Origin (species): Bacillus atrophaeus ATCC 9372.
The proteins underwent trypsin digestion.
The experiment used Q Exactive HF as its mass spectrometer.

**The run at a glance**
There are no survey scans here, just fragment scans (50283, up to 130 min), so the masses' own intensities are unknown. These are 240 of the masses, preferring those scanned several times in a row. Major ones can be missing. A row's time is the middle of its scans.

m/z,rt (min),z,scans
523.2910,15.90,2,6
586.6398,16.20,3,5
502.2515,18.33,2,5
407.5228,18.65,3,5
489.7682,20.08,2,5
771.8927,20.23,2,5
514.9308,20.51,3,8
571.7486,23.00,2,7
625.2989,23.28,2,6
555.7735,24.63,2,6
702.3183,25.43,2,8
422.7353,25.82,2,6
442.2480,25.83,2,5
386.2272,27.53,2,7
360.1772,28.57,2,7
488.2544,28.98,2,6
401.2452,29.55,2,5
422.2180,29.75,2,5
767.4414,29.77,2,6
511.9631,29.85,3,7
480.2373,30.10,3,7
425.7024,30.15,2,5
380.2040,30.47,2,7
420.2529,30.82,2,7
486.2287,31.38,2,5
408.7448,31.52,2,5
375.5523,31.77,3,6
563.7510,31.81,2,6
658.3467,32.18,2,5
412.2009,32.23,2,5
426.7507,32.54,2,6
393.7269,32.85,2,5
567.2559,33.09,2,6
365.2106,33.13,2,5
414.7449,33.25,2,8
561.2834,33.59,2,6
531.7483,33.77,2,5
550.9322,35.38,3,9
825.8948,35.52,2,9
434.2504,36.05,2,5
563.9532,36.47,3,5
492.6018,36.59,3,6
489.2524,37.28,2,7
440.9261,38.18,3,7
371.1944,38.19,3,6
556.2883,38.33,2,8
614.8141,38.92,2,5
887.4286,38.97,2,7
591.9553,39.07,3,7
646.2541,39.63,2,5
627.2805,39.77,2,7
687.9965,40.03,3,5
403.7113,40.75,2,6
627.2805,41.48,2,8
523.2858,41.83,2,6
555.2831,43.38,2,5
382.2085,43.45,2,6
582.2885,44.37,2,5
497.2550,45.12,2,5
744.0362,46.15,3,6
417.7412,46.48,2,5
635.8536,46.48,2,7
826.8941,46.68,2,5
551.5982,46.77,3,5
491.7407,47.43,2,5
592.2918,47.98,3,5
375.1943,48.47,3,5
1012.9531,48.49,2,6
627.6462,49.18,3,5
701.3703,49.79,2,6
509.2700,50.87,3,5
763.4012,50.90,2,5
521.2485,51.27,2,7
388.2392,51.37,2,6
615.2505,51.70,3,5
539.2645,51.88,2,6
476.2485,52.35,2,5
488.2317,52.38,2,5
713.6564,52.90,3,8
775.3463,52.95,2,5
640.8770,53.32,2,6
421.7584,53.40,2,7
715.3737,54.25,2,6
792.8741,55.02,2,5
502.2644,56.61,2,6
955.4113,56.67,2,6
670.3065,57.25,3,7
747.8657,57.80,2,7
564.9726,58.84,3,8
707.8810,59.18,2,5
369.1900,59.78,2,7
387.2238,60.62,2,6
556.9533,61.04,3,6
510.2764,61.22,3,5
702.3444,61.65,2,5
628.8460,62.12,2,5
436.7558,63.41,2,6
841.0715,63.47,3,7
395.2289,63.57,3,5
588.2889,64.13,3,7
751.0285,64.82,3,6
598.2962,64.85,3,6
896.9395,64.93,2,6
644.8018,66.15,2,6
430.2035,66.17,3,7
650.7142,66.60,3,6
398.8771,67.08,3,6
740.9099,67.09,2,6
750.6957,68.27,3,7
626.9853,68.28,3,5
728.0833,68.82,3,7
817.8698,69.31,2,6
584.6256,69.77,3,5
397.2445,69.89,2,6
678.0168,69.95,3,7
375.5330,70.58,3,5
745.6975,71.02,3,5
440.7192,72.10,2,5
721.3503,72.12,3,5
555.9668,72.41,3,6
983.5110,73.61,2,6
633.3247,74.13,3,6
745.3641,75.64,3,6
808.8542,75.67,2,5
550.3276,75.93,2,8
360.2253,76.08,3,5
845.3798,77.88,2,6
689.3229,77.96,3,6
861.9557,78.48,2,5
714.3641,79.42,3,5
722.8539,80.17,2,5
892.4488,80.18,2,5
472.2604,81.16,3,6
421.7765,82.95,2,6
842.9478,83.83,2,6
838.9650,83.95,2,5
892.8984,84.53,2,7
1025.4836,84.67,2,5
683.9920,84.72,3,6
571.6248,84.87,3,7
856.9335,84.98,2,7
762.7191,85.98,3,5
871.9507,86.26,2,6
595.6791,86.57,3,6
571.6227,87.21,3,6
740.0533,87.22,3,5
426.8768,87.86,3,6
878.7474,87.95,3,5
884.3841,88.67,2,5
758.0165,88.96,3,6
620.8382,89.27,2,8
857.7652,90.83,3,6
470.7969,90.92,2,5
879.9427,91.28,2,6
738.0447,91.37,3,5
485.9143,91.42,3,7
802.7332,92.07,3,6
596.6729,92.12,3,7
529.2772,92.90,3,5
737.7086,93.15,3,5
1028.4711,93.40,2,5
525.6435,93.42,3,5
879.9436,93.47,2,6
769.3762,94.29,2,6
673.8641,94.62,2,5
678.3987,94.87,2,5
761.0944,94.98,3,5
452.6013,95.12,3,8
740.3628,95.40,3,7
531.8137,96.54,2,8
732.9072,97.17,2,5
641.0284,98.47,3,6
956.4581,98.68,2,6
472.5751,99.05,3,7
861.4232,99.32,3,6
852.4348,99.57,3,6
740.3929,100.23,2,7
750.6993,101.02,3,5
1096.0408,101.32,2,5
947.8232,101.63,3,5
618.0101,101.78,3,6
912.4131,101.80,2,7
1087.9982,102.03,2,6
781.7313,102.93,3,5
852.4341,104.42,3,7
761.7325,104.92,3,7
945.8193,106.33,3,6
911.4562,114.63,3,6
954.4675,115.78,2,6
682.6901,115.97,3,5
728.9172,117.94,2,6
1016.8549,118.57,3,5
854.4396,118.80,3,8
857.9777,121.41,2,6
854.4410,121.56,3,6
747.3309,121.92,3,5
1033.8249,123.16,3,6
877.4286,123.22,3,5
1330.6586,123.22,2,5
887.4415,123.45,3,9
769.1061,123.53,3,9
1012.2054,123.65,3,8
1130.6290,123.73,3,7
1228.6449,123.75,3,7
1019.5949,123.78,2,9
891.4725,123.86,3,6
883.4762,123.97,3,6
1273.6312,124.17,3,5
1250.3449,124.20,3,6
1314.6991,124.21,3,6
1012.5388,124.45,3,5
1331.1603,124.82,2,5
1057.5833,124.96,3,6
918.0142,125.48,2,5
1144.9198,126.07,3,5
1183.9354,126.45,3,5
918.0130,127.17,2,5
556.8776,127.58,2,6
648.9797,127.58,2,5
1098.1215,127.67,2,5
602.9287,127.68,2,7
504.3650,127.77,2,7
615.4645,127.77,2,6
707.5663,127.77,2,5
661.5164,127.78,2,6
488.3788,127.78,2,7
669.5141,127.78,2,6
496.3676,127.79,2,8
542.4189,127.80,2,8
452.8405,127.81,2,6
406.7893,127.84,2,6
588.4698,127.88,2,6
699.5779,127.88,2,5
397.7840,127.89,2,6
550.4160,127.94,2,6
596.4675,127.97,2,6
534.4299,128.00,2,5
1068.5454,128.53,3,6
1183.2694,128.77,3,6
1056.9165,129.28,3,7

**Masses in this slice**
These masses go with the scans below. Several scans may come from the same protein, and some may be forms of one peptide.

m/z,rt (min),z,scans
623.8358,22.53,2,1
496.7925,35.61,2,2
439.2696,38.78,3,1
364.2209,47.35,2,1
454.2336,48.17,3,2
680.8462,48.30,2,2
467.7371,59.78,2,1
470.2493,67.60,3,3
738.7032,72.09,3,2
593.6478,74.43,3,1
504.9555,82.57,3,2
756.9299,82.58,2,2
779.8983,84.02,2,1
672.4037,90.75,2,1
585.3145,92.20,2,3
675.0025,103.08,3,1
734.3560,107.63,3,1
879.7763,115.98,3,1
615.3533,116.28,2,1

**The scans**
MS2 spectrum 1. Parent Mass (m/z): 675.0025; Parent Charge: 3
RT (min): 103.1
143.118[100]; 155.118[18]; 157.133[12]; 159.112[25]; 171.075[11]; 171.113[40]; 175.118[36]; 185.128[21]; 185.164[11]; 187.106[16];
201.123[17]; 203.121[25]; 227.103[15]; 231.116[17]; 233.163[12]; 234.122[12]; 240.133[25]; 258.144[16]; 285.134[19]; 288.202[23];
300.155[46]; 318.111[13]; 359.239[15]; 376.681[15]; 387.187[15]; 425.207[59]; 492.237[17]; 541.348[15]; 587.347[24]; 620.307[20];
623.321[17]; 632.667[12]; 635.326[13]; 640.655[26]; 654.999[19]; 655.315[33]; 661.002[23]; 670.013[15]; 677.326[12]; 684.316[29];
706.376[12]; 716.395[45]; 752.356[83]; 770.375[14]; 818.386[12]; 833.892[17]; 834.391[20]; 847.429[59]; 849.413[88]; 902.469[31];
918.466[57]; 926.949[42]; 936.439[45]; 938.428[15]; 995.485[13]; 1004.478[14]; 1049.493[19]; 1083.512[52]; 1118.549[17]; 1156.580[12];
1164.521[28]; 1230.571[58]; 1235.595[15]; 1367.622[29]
Matched peaks: 143.118 = a2 | 159.112 = internal SV-CO | 171.113 = b2 | 175.118 = y1 | 187.106 = internal SV | 201.123 = internal LS | 240.133 = b3-H2O | 258.144 = b3 | 285.134 = internal HF | 376.681 = y6++ | 387.187 = internal SVEA | 425.207 = y7++ | 492.237 = y4 | 655.315 = y5 | 684.316 = y11++ | 752.356 = y6 | 833.892 = y14++ | 834.391 = y14++ isotope | 849.413 = y7 | 926.949 = y16++ | 936.439 = y8 | 1083.512 = y9 | 1156.580 = b11-H2O | 1230.571 = y10 | 1367.622 = y11
Leading candidate: GLSVEAVHFFSPPYTSER
Confidence in the match: 99%
Likely interfering peptide: LADMAMEIDLAR (2+, m/z 674.84): 185.128 = b2 | 300.155 = b3 | 359.239 = y3 | 587.347 = y5 | 716.395 = y6 | 847.429 = y7 | 918.466 = y8

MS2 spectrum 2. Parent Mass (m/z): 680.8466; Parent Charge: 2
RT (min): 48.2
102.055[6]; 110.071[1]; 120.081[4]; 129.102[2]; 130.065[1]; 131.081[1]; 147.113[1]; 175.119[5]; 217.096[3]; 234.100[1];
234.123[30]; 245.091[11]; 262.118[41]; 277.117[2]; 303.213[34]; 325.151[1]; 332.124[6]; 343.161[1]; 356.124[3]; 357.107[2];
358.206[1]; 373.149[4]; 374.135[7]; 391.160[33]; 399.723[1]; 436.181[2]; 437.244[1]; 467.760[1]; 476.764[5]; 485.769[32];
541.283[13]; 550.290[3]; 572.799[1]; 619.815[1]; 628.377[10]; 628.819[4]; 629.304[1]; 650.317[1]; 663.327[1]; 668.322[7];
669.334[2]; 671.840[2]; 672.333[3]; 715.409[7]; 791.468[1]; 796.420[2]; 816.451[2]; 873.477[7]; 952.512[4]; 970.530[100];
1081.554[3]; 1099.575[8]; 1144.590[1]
Matched peaks: 102.055 = immonium E | 120.081 = immonium F | 175.119 = y1 | 234.123 = a2 | 245.091 = b2-NH3 | 262.118 = b2 | 277.117 = internal FE | 303.213 = y2 | 343.161 = internal PGTS | 358.206 = y6++ | 373.149 = b3-H2O | 374.135 = b3-NH3 | 391.160 = b3 | 399.723 = y7-H2O++ | 437.244 = y8++ | 476.764 = y9-H2O++ | 485.769 = y9++ | 541.283 = y10-H2O++ | 550.290 = y10++ | 628.377 = y5 | 671.840 = precursor-H2O++ | 672.333 = precursor-NH3++ | 715.409 = y6 | 816.451 = y7 | 873.477 = y8 | 952.512 = y9-H2O | 970.530 = y9 | 1081.554 = y10-H2O | 1099.575 = y10
Leading candidate: NFEPGTSPLDKR
Confidence in the match: 99%

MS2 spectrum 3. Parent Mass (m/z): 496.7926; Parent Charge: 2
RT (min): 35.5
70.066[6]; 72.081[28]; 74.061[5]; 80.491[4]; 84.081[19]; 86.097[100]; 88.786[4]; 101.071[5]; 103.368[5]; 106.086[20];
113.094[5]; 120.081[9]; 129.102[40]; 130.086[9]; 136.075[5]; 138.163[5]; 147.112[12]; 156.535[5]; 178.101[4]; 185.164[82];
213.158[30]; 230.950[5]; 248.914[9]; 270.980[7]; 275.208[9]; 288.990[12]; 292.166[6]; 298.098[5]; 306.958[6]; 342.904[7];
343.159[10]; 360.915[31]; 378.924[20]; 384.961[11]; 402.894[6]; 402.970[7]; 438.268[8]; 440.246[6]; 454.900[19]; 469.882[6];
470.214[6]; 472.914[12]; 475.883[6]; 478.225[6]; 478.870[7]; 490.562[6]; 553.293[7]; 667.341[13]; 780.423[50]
Matched peaks: 72.081 = immonium V | 84.081 = immonium K-NH3 | 86.097 = immonium L/I | 129.102 = y1-H2O | 130.086 = y1-NH3 | 136.075 = immonium Y | 147.112 = y1 | 185.164 = a2 | 213.158 = b2 | 275.208 = y2 | 292.166 = internal YK | 343.159 = internal LND | 438.268 = y3 | 440.246 = y7++ | 553.293 = y4 | 667.341 = y5 | 780.423 = y6
Leading candidate: LVLNDYKK
Confidence in the match: 99%

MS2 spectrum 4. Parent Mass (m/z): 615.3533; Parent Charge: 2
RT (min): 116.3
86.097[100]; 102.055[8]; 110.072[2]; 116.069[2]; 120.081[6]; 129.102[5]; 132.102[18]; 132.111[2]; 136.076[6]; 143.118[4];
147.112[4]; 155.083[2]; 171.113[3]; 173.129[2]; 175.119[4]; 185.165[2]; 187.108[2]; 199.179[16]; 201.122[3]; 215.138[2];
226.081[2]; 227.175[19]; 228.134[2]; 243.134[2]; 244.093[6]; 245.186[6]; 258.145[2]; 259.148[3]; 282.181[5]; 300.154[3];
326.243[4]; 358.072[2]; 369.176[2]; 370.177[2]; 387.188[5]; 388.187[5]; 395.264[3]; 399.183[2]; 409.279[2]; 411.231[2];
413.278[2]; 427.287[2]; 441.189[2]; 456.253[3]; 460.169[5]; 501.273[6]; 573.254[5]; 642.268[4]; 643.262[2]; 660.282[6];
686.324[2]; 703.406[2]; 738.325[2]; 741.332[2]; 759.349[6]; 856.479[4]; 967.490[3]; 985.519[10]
Matched peaks: 86.097 = immonium L/I | 102.055 = immonium E | 132.102 = y1 | 173.129 = internal SL-CO | 187.108 = internal VS | 199.179 = a2 | 201.122 = internal SL | 215.138 = internal EI-CO | 226.081 = internal EN-H2O | 227.175 = b2 | 243.134 = internal EI | 244.093 = internal EN | 245.186 = y2 | 326.243 = b3 | 395.264 = b4-H2O | 413.278 = b4 | 460.169 = internal SENE | 856.479 = b8 | 985.519 = b9
Leading candidate: ILVSLSENEII
Confidence in the match: 99%

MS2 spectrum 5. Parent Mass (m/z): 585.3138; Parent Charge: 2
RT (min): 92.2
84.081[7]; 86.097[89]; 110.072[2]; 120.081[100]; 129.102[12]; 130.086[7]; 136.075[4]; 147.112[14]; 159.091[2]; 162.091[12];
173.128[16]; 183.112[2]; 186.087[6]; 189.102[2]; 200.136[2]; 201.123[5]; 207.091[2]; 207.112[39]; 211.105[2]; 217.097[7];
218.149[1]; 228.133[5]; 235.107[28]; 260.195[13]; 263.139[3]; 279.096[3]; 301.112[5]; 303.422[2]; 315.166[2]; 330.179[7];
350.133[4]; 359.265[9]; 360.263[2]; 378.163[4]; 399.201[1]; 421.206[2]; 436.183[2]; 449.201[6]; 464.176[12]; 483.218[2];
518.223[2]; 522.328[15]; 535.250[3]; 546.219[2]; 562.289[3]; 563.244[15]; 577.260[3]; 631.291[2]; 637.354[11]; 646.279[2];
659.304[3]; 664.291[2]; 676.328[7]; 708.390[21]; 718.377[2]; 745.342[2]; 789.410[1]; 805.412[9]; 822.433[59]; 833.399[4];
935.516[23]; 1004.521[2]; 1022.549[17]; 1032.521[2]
Matched peaks: 84.081 = immonium K-NH3 | 86.097 = immonium L/I | 120.081 = immonium F | 129.102 = y1-H2O | 130.086 = y1-NH3 | 136.075 = immonium Y | 147.112 = y1 | 173.128 = internal SI-CO | 183.112 = internal SI-H2O | 186.087 = internal NA | 201.123 = internal SI | 207.112 = a2 | 217.097 = b2-H2O | 228.133 = internal IN | 235.107 = b2 | 260.195 = y2 | 263.139 = internal YV | 279.096 = internal DY | 301.112 = internal NAD | 315.166 = internal SIN | 330.179 = b3-H2O | 350.133 = internal ADY | 359.265 = y3 | 378.163 = internal DYV | 449.201 = internal ADYV | 464.176 = internal NADY | 522.328 = y4 | 637.354 = y5 | 708.390 = y6 | 805.412 = y7-NH3 | 822.433 = y7 | 935.516 = y8 | 1022.549 = y9
Leading candidate: FSINADYVIK
Confidence in the match: 99%

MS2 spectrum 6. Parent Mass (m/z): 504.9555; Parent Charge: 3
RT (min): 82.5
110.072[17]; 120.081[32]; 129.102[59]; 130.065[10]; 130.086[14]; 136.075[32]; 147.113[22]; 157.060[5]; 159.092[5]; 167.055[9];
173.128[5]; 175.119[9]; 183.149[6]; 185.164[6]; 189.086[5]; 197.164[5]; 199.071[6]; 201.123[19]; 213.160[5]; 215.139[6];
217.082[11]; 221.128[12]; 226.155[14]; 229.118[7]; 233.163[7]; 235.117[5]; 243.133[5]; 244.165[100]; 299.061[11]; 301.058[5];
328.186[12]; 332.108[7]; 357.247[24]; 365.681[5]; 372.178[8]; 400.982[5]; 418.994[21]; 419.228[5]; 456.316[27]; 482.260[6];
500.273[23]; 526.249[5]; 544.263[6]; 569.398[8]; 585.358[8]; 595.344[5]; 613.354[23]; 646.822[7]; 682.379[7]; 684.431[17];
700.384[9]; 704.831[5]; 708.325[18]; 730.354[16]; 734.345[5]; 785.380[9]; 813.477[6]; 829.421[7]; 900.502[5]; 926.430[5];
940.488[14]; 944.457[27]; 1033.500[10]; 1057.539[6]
Matched peaks: 129.102 = y1-H2O | 130.086 = y1-NH3 | 147.113 = y1 | 173.128 = internal IS-CO | 185.164 = internal IV-CO | 189.086 = internal SE-CO | 199.071 = internal SE-H2O | 201.123 = internal IS | 213.160 = internal IV | 215.139 = internal LE-CO | 217.082 = internal SE | 226.155 = y2-H2O | 229.118 = internal DI | 243.133 = internal LE | 244.165 = y2 | 328.186 = internal DIV | 332.108 = internal SED | 357.247 = y3 | 372.178 = internal LEE | 456.316 = y4 | 482.260 = b4-H2O | 500.273 = b4 | 569.398 = y5 | 585.358 = a5 | 595.344 = b5-H2O | 613.354 = b5 | 682.379 = b6-H2O | 684.431 = y6 | 700.384 = b6 | 813.477 = y7 | 829.421 = b7 | 900.502 = y8 | 926.430 = b8-H2O | 944.457 = b8 | 1057.539 = b9
Leading candidate: KLEEISEDIVIPK
Confidence in the match: 99%

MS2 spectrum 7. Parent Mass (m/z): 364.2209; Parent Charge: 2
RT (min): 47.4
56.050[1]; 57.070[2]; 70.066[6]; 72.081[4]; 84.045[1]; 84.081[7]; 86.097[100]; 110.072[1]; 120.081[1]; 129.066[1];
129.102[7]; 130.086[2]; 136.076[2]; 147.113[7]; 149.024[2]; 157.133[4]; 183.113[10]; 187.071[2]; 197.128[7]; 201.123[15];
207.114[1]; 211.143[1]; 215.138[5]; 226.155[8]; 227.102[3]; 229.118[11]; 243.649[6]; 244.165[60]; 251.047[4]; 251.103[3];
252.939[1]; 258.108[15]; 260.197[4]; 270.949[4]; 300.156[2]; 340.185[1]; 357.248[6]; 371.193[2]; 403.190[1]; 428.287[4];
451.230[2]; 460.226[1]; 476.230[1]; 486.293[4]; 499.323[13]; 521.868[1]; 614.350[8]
Matched peaks: 70.066 = immonium P | 84.081 = immonium K-NH3 | 86.097 = immonium L/I | 129.102 = y1-H2O | 130.086 = y1-NH3 | 147.113 = y1 | 187.071 = internal DA | 201.123 = a2 | 211.143 = internal LP | 226.155 = y2-H2O | 229.118 = b2 | 244.165 = y2 | 258.108 = internal DAA | 300.156 = b3 | 357.248 = y3 | 371.193 = b4 | 428.287 = y4 | 499.323 = y5 | 614.350 = y6
Leading candidate: LDAALPK
Confidence in the match: 99%

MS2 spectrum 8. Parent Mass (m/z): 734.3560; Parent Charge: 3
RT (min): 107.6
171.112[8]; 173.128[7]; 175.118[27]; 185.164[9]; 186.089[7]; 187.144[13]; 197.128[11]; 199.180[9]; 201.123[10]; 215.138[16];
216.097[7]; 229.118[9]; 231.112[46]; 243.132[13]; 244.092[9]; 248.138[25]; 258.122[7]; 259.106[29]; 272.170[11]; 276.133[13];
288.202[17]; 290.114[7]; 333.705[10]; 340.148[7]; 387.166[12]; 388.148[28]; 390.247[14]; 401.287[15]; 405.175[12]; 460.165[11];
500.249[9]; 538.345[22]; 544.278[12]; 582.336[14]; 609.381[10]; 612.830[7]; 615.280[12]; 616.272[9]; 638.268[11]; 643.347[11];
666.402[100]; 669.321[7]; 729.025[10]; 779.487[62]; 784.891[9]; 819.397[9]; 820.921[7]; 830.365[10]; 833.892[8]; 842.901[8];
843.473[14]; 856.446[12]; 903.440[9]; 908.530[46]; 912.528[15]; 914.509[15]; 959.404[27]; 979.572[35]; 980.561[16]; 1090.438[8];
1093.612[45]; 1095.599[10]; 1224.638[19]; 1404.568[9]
Matched peaks: 171.112 = internal IG | 175.118 = y1 | 201.123 = internal LD-CO | 215.138 = internal EL-CO | 216.097 = internal TN | 229.118 = internal LD | 243.132 = internal EL | 244.092 = internal NE | 248.138 = a2 | 258.122 = b2-H2O | 259.106 = b2-NH3 | 276.133 = b2 | 288.202 = y2 | 333.705 = y6++ | 387.166 = b3-H2O | 388.148 = b3-NH3 | 390.247 = y7++ | 401.287 = y3 | 405.175 = b3 | 460.165 = internal DTNE | 500.249 = b4-H2O | 538.345 = y4 | 609.381 = y5 | 612.830 = y11++ | 615.280 = b5-H2O | 666.402 = y6 | 779.487 = y7 | 784.891 = y14++ | 830.365 = b7-H2O | 833.892 = y15-NH3++ | 908.530 = y8 | 959.404 = b8-H2O | 979.572 = y9 | 1090.438 = b9-H2O | 1093.612 = y10 | 1224.638 = y11 | 1404.568 = b12-H2O
Leading candidate: QFELDTNEMNAEIGAHILR
Confidence in the match: 90%

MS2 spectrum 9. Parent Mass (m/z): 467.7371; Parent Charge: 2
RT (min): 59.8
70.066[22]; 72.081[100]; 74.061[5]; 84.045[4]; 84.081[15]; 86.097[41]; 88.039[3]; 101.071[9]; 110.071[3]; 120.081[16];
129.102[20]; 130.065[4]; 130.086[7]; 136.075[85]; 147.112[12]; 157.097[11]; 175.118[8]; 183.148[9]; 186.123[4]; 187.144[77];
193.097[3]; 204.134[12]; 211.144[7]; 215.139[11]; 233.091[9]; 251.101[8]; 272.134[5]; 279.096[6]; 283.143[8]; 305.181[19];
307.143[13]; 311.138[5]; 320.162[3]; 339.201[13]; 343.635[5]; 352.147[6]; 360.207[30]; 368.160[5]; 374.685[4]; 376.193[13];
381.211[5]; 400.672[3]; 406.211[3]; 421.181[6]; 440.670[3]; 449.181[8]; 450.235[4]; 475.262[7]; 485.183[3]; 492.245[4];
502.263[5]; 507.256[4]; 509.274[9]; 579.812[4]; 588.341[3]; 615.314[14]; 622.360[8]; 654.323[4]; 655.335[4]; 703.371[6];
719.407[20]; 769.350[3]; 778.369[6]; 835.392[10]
Matched peaks: 72.081 = immonium V | 74.061 = immonium T | 84.081 = immonium K-NH3 | 120.081 = immonium F | 129.102 = a2 | 130.086 = y1-NH3 | 136.075 = immonium Y | 147.112 = y1 | 157.097 = b2 | 186.123 = y2-H2O | 204.134 = y2 | 283.143 = internal YF-CO | 305.181 = y3 | 311.138 = internal YF | 320.162 = b3 | 368.160 = internal GYF | 450.235 = y4-H2O | 615.314 = y5 | 778.369 = y6 | 835.392 = y7
Leading candidate: VGYFYTGK
Confidence in the match: 99%
Likely interfering peptide: YDFTVC[Carbamidomethyl]K (2+, m/z 466.71): 279.096 = b2 | 307.143 = y2 | 406.211 = y3 | 507.256 = y4 | 654.323 = y5 | 769.350 = y6

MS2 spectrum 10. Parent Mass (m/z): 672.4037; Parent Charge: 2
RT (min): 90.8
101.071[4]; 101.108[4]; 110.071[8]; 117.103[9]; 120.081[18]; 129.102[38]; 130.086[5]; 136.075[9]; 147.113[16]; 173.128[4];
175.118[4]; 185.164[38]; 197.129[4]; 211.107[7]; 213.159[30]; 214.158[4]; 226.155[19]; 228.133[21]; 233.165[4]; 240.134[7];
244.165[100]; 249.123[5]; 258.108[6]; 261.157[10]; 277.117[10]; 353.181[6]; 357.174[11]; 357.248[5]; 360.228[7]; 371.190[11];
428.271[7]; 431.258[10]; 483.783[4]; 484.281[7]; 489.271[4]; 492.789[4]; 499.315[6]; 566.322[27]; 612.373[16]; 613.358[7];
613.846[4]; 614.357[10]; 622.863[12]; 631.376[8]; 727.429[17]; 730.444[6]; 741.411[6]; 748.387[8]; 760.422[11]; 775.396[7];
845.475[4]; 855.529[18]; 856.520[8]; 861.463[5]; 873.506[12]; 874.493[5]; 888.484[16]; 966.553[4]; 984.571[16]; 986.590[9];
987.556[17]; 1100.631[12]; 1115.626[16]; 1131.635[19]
Against scan 7, this peptide measures about 616.37 Da heavier. The peaks in common include that scan's y1, y2, y3, y5 and y6. Shifted by that mass: that scan's b2 to 845.475 (b7 here), b4 to 987.556 (b9 here).
Matched peaks: 101.108 = immonium K | 120.081 = immonium F | 129.102 = y1-H2O | 130.086 = y1-NH3 | 147.113 = y1 | 185.164 = a2 | 213.159 = b2 | 226.155 = y2-H2O | 244.165 = y2 | 249.123 = internal FE-CO | 258.108 = internal DAA | 277.117 = internal FE | 357.248 = y3 | 360.228 = b3 | 371.190 = internal LDAA | 428.271 = y8++ | 483.783 = y9-H2O++ | 484.281 = y9-NH3++ | 489.271 = b4 | 492.789 = y9++ | 499.315 = y5 | 566.322 = y10++ | 614.357 = y6 | 622.863 = y11++ | 727.429 = y7 | 730.444 = b6 | 845.475 = b7 | 855.529 = y8 | 966.553 = y9-H2O | 984.571 = y9 | 987.556 = b9 | 1100.631 = b10 | 1131.635 = y10
Leading candidate: VLFEKLDAALPK
Confidence in the match: 99%
Likely interfering peptide: VQELLETVGLNK (2+, m/z 671.88): 228.133 = b2 | 261.157 = y2 | 357.174 = b3 | 431.258 = y4 | 631.376 = y6 | 760.422 = y7 | 873.506 = y8 | 986.590 = y9 | 1115.626 = y10

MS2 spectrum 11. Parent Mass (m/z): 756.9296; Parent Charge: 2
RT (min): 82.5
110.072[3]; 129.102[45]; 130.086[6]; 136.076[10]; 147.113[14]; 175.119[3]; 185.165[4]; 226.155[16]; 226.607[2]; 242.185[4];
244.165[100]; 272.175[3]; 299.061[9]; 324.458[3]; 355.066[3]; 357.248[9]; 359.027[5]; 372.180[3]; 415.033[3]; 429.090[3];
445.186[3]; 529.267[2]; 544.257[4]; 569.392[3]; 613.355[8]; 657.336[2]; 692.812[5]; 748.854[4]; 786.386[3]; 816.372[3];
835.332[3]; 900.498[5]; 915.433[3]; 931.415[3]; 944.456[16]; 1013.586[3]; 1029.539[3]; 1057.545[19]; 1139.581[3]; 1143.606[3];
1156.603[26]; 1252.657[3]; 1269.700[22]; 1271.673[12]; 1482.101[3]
The same neutral mass as scan 6, at another charge and at about the same time. The peaks in common include that scan's b5, b8, b9, y1, y2, y3, y5 and y8.
Matched peaks: 129.102 = y1-H2O | 130.086 = y1-NH3 | 147.113 = y1 | 226.155 = y2-H2O | 242.185 = b2 | 244.165 = y2 | 357.248 = y3 | 529.267 = b9++ | 569.392 = y5 | 613.355 = b5 | 900.498 = y8 | 944.456 = b8 | 1013.586 = y9 | 1029.539 = a9 | 1057.545 = b9 | 1139.581 = b10-NH3 | 1156.603 = b10 | 1252.657 = b11-NH3 | 1269.700 = b11 | 1271.673 = y11
Leading candidate: KLEEISEDIVIPK
Confidence in the match: 99%

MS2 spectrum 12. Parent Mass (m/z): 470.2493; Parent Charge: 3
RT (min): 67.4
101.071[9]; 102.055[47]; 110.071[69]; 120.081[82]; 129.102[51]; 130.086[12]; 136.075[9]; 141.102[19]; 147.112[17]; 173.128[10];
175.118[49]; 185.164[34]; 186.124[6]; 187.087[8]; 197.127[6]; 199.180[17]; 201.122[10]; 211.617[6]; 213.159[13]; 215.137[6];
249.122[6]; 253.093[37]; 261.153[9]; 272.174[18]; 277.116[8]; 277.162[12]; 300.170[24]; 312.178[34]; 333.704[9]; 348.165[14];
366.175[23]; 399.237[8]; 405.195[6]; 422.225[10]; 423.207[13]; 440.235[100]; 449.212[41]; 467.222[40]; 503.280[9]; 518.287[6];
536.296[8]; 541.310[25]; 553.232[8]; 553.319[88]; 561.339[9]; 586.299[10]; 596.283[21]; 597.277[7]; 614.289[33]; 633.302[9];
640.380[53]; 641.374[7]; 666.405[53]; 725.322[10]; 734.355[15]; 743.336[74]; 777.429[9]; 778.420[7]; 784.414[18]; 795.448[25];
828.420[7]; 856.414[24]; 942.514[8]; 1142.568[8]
Matched peaks: 101.071 = immonium Q | 102.055 = immonium E | 110.071 = immonium H | 120.081 = immonium F | 175.118 = y1 | 197.127 = internal IT-H2O | 215.137 = internal IT | 249.122 = internal TF | 253.093 = b2 | 277.116 = internal FE | 277.162 = y4++ | 312.178 = y2 | 333.704 = y5++ | 348.165 = b3-H2O | 366.175 = b3 | 422.225 = y3-H2O | 423.207 = y3-NH3 | 440.235 = y3 | 449.212 = b4-H2O | 467.222 = b4 | 536.296 = y4-NH3 | 553.319 = y4 | 586.299 = a5 | 596.283 = b5-H2O | 614.289 = b5 | 666.405 = y5 | 725.322 = b6-H2O | 743.336 = b6 | 777.429 = y6-H2O | 778.420 = y6-NH3 | 795.448 = y6 | 828.420 = a7 | 856.414 = b7 | 942.514 = y7
Leading candidate: HDITFELIQHR
Confidence in the match: 99%

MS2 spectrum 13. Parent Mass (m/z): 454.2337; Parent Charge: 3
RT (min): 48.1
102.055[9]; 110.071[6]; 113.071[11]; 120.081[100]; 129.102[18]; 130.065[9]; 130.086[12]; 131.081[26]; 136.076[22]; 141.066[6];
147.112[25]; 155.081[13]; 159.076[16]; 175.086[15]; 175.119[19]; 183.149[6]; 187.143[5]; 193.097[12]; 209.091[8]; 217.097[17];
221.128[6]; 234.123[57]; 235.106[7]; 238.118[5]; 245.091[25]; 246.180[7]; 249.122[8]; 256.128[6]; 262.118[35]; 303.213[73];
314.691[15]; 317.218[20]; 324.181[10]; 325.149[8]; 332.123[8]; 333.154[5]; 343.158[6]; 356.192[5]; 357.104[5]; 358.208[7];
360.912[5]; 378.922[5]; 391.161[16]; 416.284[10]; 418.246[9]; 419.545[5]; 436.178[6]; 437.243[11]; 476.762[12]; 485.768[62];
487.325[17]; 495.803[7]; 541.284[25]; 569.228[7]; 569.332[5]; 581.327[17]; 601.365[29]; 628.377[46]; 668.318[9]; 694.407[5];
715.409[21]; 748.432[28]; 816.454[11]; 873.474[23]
Same neutral mass as scan 2, in a different charge state and at about the same time. Shared peaks include that scan's y2, y5, y6, y6++, y7, y8, y8++ and y9++.
Matched peaks: 102.055 = immonium E | 120.081 = immonium F | 155.081 = internal PG | 175.119 = y1 | 234.123 = a2 | 238.118 = internal PGT-H2O | 245.091 = b2-NH3 | 256.128 = internal PGT | 262.118 = b2 | 303.213 = y2 | 314.691 = y5++ | 324.181 = y9+++ | 343.158 = internal PGTS | 358.208 = y6++ | 391.161 = b3 | 437.243 = y8++ | 476.762 = y9-H2O++ | 485.768 = y9++ | 541.284 = y10-H2O++ | 628.377 = y5 | 715.409 = y6 | 816.454 = y7 | 873.474 = y8
Leading candidate: NFEPGTSPLDKR
Confidence in the match: 99%
Likely interfering peptide: GTFNAVAVK (2+, m/z 453.76): 147.112 = y1 | 159.076 = b2 | 246.180 = y2 | 317.218 = y3 | 416.284 = y4 | 487.325 = y5 | 601.365 = y6 | 748.432 = y7

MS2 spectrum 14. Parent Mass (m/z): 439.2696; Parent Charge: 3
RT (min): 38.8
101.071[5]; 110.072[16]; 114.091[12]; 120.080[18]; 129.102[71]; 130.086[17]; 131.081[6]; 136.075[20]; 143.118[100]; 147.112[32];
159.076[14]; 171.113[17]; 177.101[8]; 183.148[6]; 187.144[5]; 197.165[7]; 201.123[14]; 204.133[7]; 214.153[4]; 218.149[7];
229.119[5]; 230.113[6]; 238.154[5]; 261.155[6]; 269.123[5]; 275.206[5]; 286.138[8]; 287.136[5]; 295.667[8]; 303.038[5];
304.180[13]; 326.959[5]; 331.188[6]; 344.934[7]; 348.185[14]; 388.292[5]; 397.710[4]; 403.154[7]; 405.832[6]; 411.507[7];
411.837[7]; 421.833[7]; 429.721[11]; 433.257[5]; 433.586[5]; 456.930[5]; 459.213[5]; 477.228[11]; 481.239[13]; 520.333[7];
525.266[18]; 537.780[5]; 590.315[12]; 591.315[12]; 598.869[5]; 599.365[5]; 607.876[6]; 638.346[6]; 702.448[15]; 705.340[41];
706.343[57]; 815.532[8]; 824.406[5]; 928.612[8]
Matched peaks: 101.071 = immonium Q | 129.102 = y1-H2O | 130.086 = y1-NH3 | 131.081 = a2 | 147.112 = y1 | 159.076 = b2 | 275.206 = y2 | 388.292 = y3 | 433.586 = precursor-NH3+++ | 520.333 = y9-NH3++ | 598.869 = y11-H2O++ | 599.365 = y11-NH3++ | 607.876 = y11++ | 702.448 = y6 | 815.532 = y7 | 928.612 = y8
Leading candidate: TGTQLLADKLKK
Confidence in the match: 98%
Likely interfering peptide: GIDIESGGK (2+, m/z 438.23): 171.113 = b2 | 204.133 = y2 | 261.155 = y3 | 286.138 = b3 | 348.185 = y4 | 477.228 = y5 | 590.315 = y6 | 705.340 = y7

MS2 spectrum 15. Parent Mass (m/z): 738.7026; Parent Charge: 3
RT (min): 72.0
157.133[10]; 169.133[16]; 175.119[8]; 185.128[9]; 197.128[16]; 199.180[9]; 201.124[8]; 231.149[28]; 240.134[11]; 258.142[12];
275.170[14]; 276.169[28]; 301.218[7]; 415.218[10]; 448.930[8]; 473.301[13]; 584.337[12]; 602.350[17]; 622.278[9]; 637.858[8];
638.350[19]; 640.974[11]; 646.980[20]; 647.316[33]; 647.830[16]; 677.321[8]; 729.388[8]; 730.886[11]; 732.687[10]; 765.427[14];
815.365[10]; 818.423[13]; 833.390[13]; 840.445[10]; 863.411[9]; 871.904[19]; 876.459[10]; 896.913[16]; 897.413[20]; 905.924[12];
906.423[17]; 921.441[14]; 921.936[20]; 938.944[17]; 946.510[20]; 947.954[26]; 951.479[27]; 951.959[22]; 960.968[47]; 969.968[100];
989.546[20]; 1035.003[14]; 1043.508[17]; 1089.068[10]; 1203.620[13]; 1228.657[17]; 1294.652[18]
Matched peaks: none
Leading candidate: no confident match

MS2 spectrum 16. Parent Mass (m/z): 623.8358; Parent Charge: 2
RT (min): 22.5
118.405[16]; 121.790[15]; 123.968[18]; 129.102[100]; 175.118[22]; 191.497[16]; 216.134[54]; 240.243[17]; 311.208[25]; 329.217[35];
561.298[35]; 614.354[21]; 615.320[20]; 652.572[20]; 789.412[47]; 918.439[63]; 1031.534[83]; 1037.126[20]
Matched peaks: 175.118 = y1 | 216.134 = b2 | 311.208 = b3-H2O | 329.217 = b3 | 561.298 = y4 | 615.320 = precursor-NH3++ | 789.412 = y6 | 1031.534 = y8
Leading candidate: SKLELDEEKR
Confidence in the match: 99%

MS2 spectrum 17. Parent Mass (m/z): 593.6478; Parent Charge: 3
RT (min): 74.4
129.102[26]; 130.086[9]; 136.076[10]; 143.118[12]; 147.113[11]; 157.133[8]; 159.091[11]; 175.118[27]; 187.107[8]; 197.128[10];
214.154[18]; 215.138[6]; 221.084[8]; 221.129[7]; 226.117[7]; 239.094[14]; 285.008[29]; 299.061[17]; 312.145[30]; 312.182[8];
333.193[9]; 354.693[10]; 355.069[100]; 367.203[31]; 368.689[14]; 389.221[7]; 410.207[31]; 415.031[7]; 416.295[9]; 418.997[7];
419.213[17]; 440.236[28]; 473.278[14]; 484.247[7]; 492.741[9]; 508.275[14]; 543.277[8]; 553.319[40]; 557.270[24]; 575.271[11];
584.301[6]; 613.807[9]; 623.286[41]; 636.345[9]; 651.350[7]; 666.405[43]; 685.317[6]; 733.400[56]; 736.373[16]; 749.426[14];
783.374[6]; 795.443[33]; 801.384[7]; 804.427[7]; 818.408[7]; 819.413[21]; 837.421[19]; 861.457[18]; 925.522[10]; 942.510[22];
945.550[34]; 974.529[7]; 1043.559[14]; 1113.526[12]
Against scan 12, the neutral mass is about 370.20 Da heavier. Shared peaks include that scan's y1, y2, y3, y4, y5, y6 and y7. Shifted by that mass: that scan's b2 to 623.286 (b5 here), b3 to 736.373 (b6 here), b4 to 837.421 (b7 here), b6 to 1113.526 (b9 here).
Matched peaks: 175.118 = y1 | 187.107 = a2 | 197.128 = internal IT-H2O | 215.138 = internal IT | 312.145 = b5++ | 312.182 = y2 | 368.689 = b6++ | 389.221 = y6-H2O++ | 410.207 = b7-H2O++ | 419.213 = b7++ | 440.236 = y3 | 492.741 = b8++ | 553.319 = y4 | 557.270 = b9++ | 613.807 = b10++ | 623.286 = b5 | 636.345 = y10++ | 666.405 = y5 | 736.373 = b6 | 795.443 = y6 | 819.413 = b7-H2O | 837.421 = b7 | 942.510 = y7 | 1043.559 = y8 | 1113.526 = b9
Leading candidate: DVRHDITFELIQHR
Confidence in the match: 99%

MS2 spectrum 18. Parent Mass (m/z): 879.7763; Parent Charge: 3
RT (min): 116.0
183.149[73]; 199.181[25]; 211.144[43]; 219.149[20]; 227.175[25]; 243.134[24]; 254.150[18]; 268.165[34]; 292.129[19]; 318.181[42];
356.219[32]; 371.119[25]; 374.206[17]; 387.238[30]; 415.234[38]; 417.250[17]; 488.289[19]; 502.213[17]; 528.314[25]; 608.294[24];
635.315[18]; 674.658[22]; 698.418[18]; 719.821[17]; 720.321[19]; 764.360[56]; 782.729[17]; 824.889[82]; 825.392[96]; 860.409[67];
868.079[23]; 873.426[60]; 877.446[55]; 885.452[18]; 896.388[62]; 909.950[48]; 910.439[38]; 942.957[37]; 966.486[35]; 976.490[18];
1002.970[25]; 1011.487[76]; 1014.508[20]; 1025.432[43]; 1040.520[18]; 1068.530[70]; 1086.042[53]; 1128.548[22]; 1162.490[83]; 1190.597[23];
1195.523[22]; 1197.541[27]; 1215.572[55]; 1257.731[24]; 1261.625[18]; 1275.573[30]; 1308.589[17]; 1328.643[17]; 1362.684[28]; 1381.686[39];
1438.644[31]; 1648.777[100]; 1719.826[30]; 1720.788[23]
Matched peaks: 268.165 = internal PLG | 292.129 = b3 | 318.181 = internal LGF | 374.206 = internal YPL | 415.234 = internal PLGF | 417.250 = internal GFIV | 528.314 = internal PLGFI | 719.821 = y11++ | 720.321 = y11++ isotope | 782.729 = y20+++ | 824.889 = y13++ | 825.392 = y13++ isotope | 860.409 = y14++ | 896.388 = y7 | 909.950 = y15++ | 966.486 = y16++ | 1025.432 = y8 | 1068.530 = y18++ | 1162.490 = y9 | 1275.573 = y10 | 1438.644 = y11 | 1648.777 = y13 | 1719.826 = y14
Leading candidate: AGYPLGFIVAPIYIHEGWEEGYR
Confidence in the match: 99%
Likely interfering peptide: ESGDLIHDAQELISNHLETVMER (3+, m/z 879.43): 502.213 = b5 | 635.315 = y5 | 764.360 = y6 | 877.446 = y7 | 1014.508 = y8 | 1128.548 = y9 | 1195.523 = b11 | 1215.572 = y10

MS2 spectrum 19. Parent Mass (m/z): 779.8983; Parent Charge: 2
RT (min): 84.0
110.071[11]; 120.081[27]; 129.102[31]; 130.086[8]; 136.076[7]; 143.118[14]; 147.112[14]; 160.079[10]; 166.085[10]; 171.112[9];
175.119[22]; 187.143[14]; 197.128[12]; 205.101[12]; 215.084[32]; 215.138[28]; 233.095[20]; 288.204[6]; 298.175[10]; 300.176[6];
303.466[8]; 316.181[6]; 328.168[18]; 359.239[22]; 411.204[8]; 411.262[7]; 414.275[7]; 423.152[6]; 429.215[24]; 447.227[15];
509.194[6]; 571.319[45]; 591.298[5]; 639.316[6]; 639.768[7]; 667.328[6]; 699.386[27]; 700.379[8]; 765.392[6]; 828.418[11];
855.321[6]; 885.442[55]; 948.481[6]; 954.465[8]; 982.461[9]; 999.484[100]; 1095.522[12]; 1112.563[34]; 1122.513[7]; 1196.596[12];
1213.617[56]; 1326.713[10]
Matched peaks: 175.119 = y1 | 187.143 = internal TI-CO | 197.128 = internal TI-H2O | 205.101 = a2 | 215.084 = b2-H2O | 215.138 = internal TI | 233.095 = b2 | 288.204 = y2 | 328.168 = b3-H2O | 359.239 = y3 | 429.215 = b4-H2O | 447.227 = b4 | 571.319 = y5 | 828.418 = y7 | 885.442 = y8 | 982.461 = y9-NH3 | 999.484 = y9 | 1112.563 = y10 | 1196.596 = y11-NH3 | 1213.617 = y11
Leading candidate: MTITLNGEQPDAIR
Confidence in the match: 99%

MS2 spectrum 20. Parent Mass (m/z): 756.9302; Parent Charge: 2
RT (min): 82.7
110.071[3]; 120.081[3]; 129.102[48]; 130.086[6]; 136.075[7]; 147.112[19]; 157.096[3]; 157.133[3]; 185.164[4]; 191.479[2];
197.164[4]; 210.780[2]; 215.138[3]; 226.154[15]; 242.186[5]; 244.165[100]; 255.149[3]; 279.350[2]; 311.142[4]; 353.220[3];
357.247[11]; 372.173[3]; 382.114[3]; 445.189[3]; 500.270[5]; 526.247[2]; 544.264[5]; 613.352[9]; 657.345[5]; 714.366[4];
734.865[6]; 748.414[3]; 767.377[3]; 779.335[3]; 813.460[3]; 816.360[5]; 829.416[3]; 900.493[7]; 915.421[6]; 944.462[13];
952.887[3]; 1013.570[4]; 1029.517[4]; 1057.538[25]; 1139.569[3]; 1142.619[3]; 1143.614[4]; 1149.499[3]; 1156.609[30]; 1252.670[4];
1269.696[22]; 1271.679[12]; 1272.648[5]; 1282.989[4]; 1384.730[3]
Same neutral mass as scan 6, at another charge and at about the same time. Recurring here: scan 6's b7, b8, b9, y1, y2, y3, y7 and y8.
Matched peaks: 129.102 = y1-H2O | 130.086 = y1-NH3 | 147.112 = y1 | 226.154 = y2-H2O | 242.186 = b2 | 244.165 = y2 | 353.220 = b3-H2O | 357.247 = y3 | 372.173 = internal LEE | 445.189 = internal ISED | 500.270 = b4 | 613.352 = b5 | 748.414 = precursor-NH3++ | 813.460 = y7 | 829.416 = b7 | 900.493 = y8 | 944.462 = b8 | 1013.570 = y9 | 1057.538 = b9 | 1139.569 = b10-NH3 | 1142.619 = y10 | 1143.614 = y10 isotope | 1156.609 = b10 | 1252.670 = b11-NH3 | 1269.696 = b11 | 1271.679 = y11 | 1384.730 = y12
Leading candidate: KLEEISEDIVIPK
Confidence in the match: 99%

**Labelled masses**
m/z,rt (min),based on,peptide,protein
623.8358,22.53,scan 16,SKLELDEEKR,Spore photoproduct lyase (A0ABM5LVC8)
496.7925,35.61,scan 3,LVLNDYKK,thiI
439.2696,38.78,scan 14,TGTQLLADKLKK,Negative regulator of gluconeogenesis (A0ABM5LYV5)
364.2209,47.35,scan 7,LDAALPK,Spore photoproduct lyase (A0ABM5LVC8)
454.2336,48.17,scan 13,NFEPGTSPLDKR,Spore photoproduct lyase (A0ABM5LVC8)
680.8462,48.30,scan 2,NFEPGTSPLDKR,Spore photoproduct lyase (A0ABM5LVC8)
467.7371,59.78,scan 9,VGYFYTGK,Negative regulator of gluconeogenesis (A0ABM5LYV5)
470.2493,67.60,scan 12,HDITFELIQHR,Spore photoproduct lyase (A0ABM5LVC8)
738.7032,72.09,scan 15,no label,-
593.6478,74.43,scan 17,DVRHDITFELIQHR,Spore photoproduct lyase (A0ABM5LVC8)
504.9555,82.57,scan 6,KLEEISEDIVIPK,Hydrolase (A0ABM5M2R7)
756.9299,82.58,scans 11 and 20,KLEEISEDIVIPK,Hydrolase (A0ABM5M2R7)
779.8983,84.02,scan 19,MTITLNGEQPDAIR,thiI
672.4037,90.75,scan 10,VLFEKLDAALPK,Spore photoproduct lyase (A0ABM5LVC8)
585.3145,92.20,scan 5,FSINADYVIK,Spore photoproduct lyase (A0ABM5LVC8)
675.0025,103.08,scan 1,GLSVEAVHFFSPPYTSER,thiI
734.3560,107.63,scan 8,QFELDTNEMNAEIGAHILR,thiI
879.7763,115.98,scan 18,AGYPLGFIVAPIYIHEGWEEGYR,Spore photoproduct lyase (A0ABM5LVC8)
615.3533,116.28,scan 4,ILVSLSENEII,Negative regulator of gluconeogenesis (A0ABM5LYV5)

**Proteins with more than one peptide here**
- Scans 1, 3, 8 and 19: 4 peptides of Probable tRNA sulfurtransferase (thiI, A0ABM5M066). These scans cover residues 33-40, 50-63, 116-134 and 201-218 of its 401 residues.
- Scans 2, 5, 7, 10, 12, 13, 16, 17 and 18: 8 peptides of Spore photoproduct lyase (BATR1942_04730, A0ABM5LVC8). These scans cover residues 195-216, 226-274 and 290-299 of its 342 residues.
- Scans 4, 9 and 14: 3 peptides of Negative regulator of gluconeogenesis (BATR1942_10930, A0ABM5LYV5). These scans cover residues 59-78 and 203-213 of its 213 residues.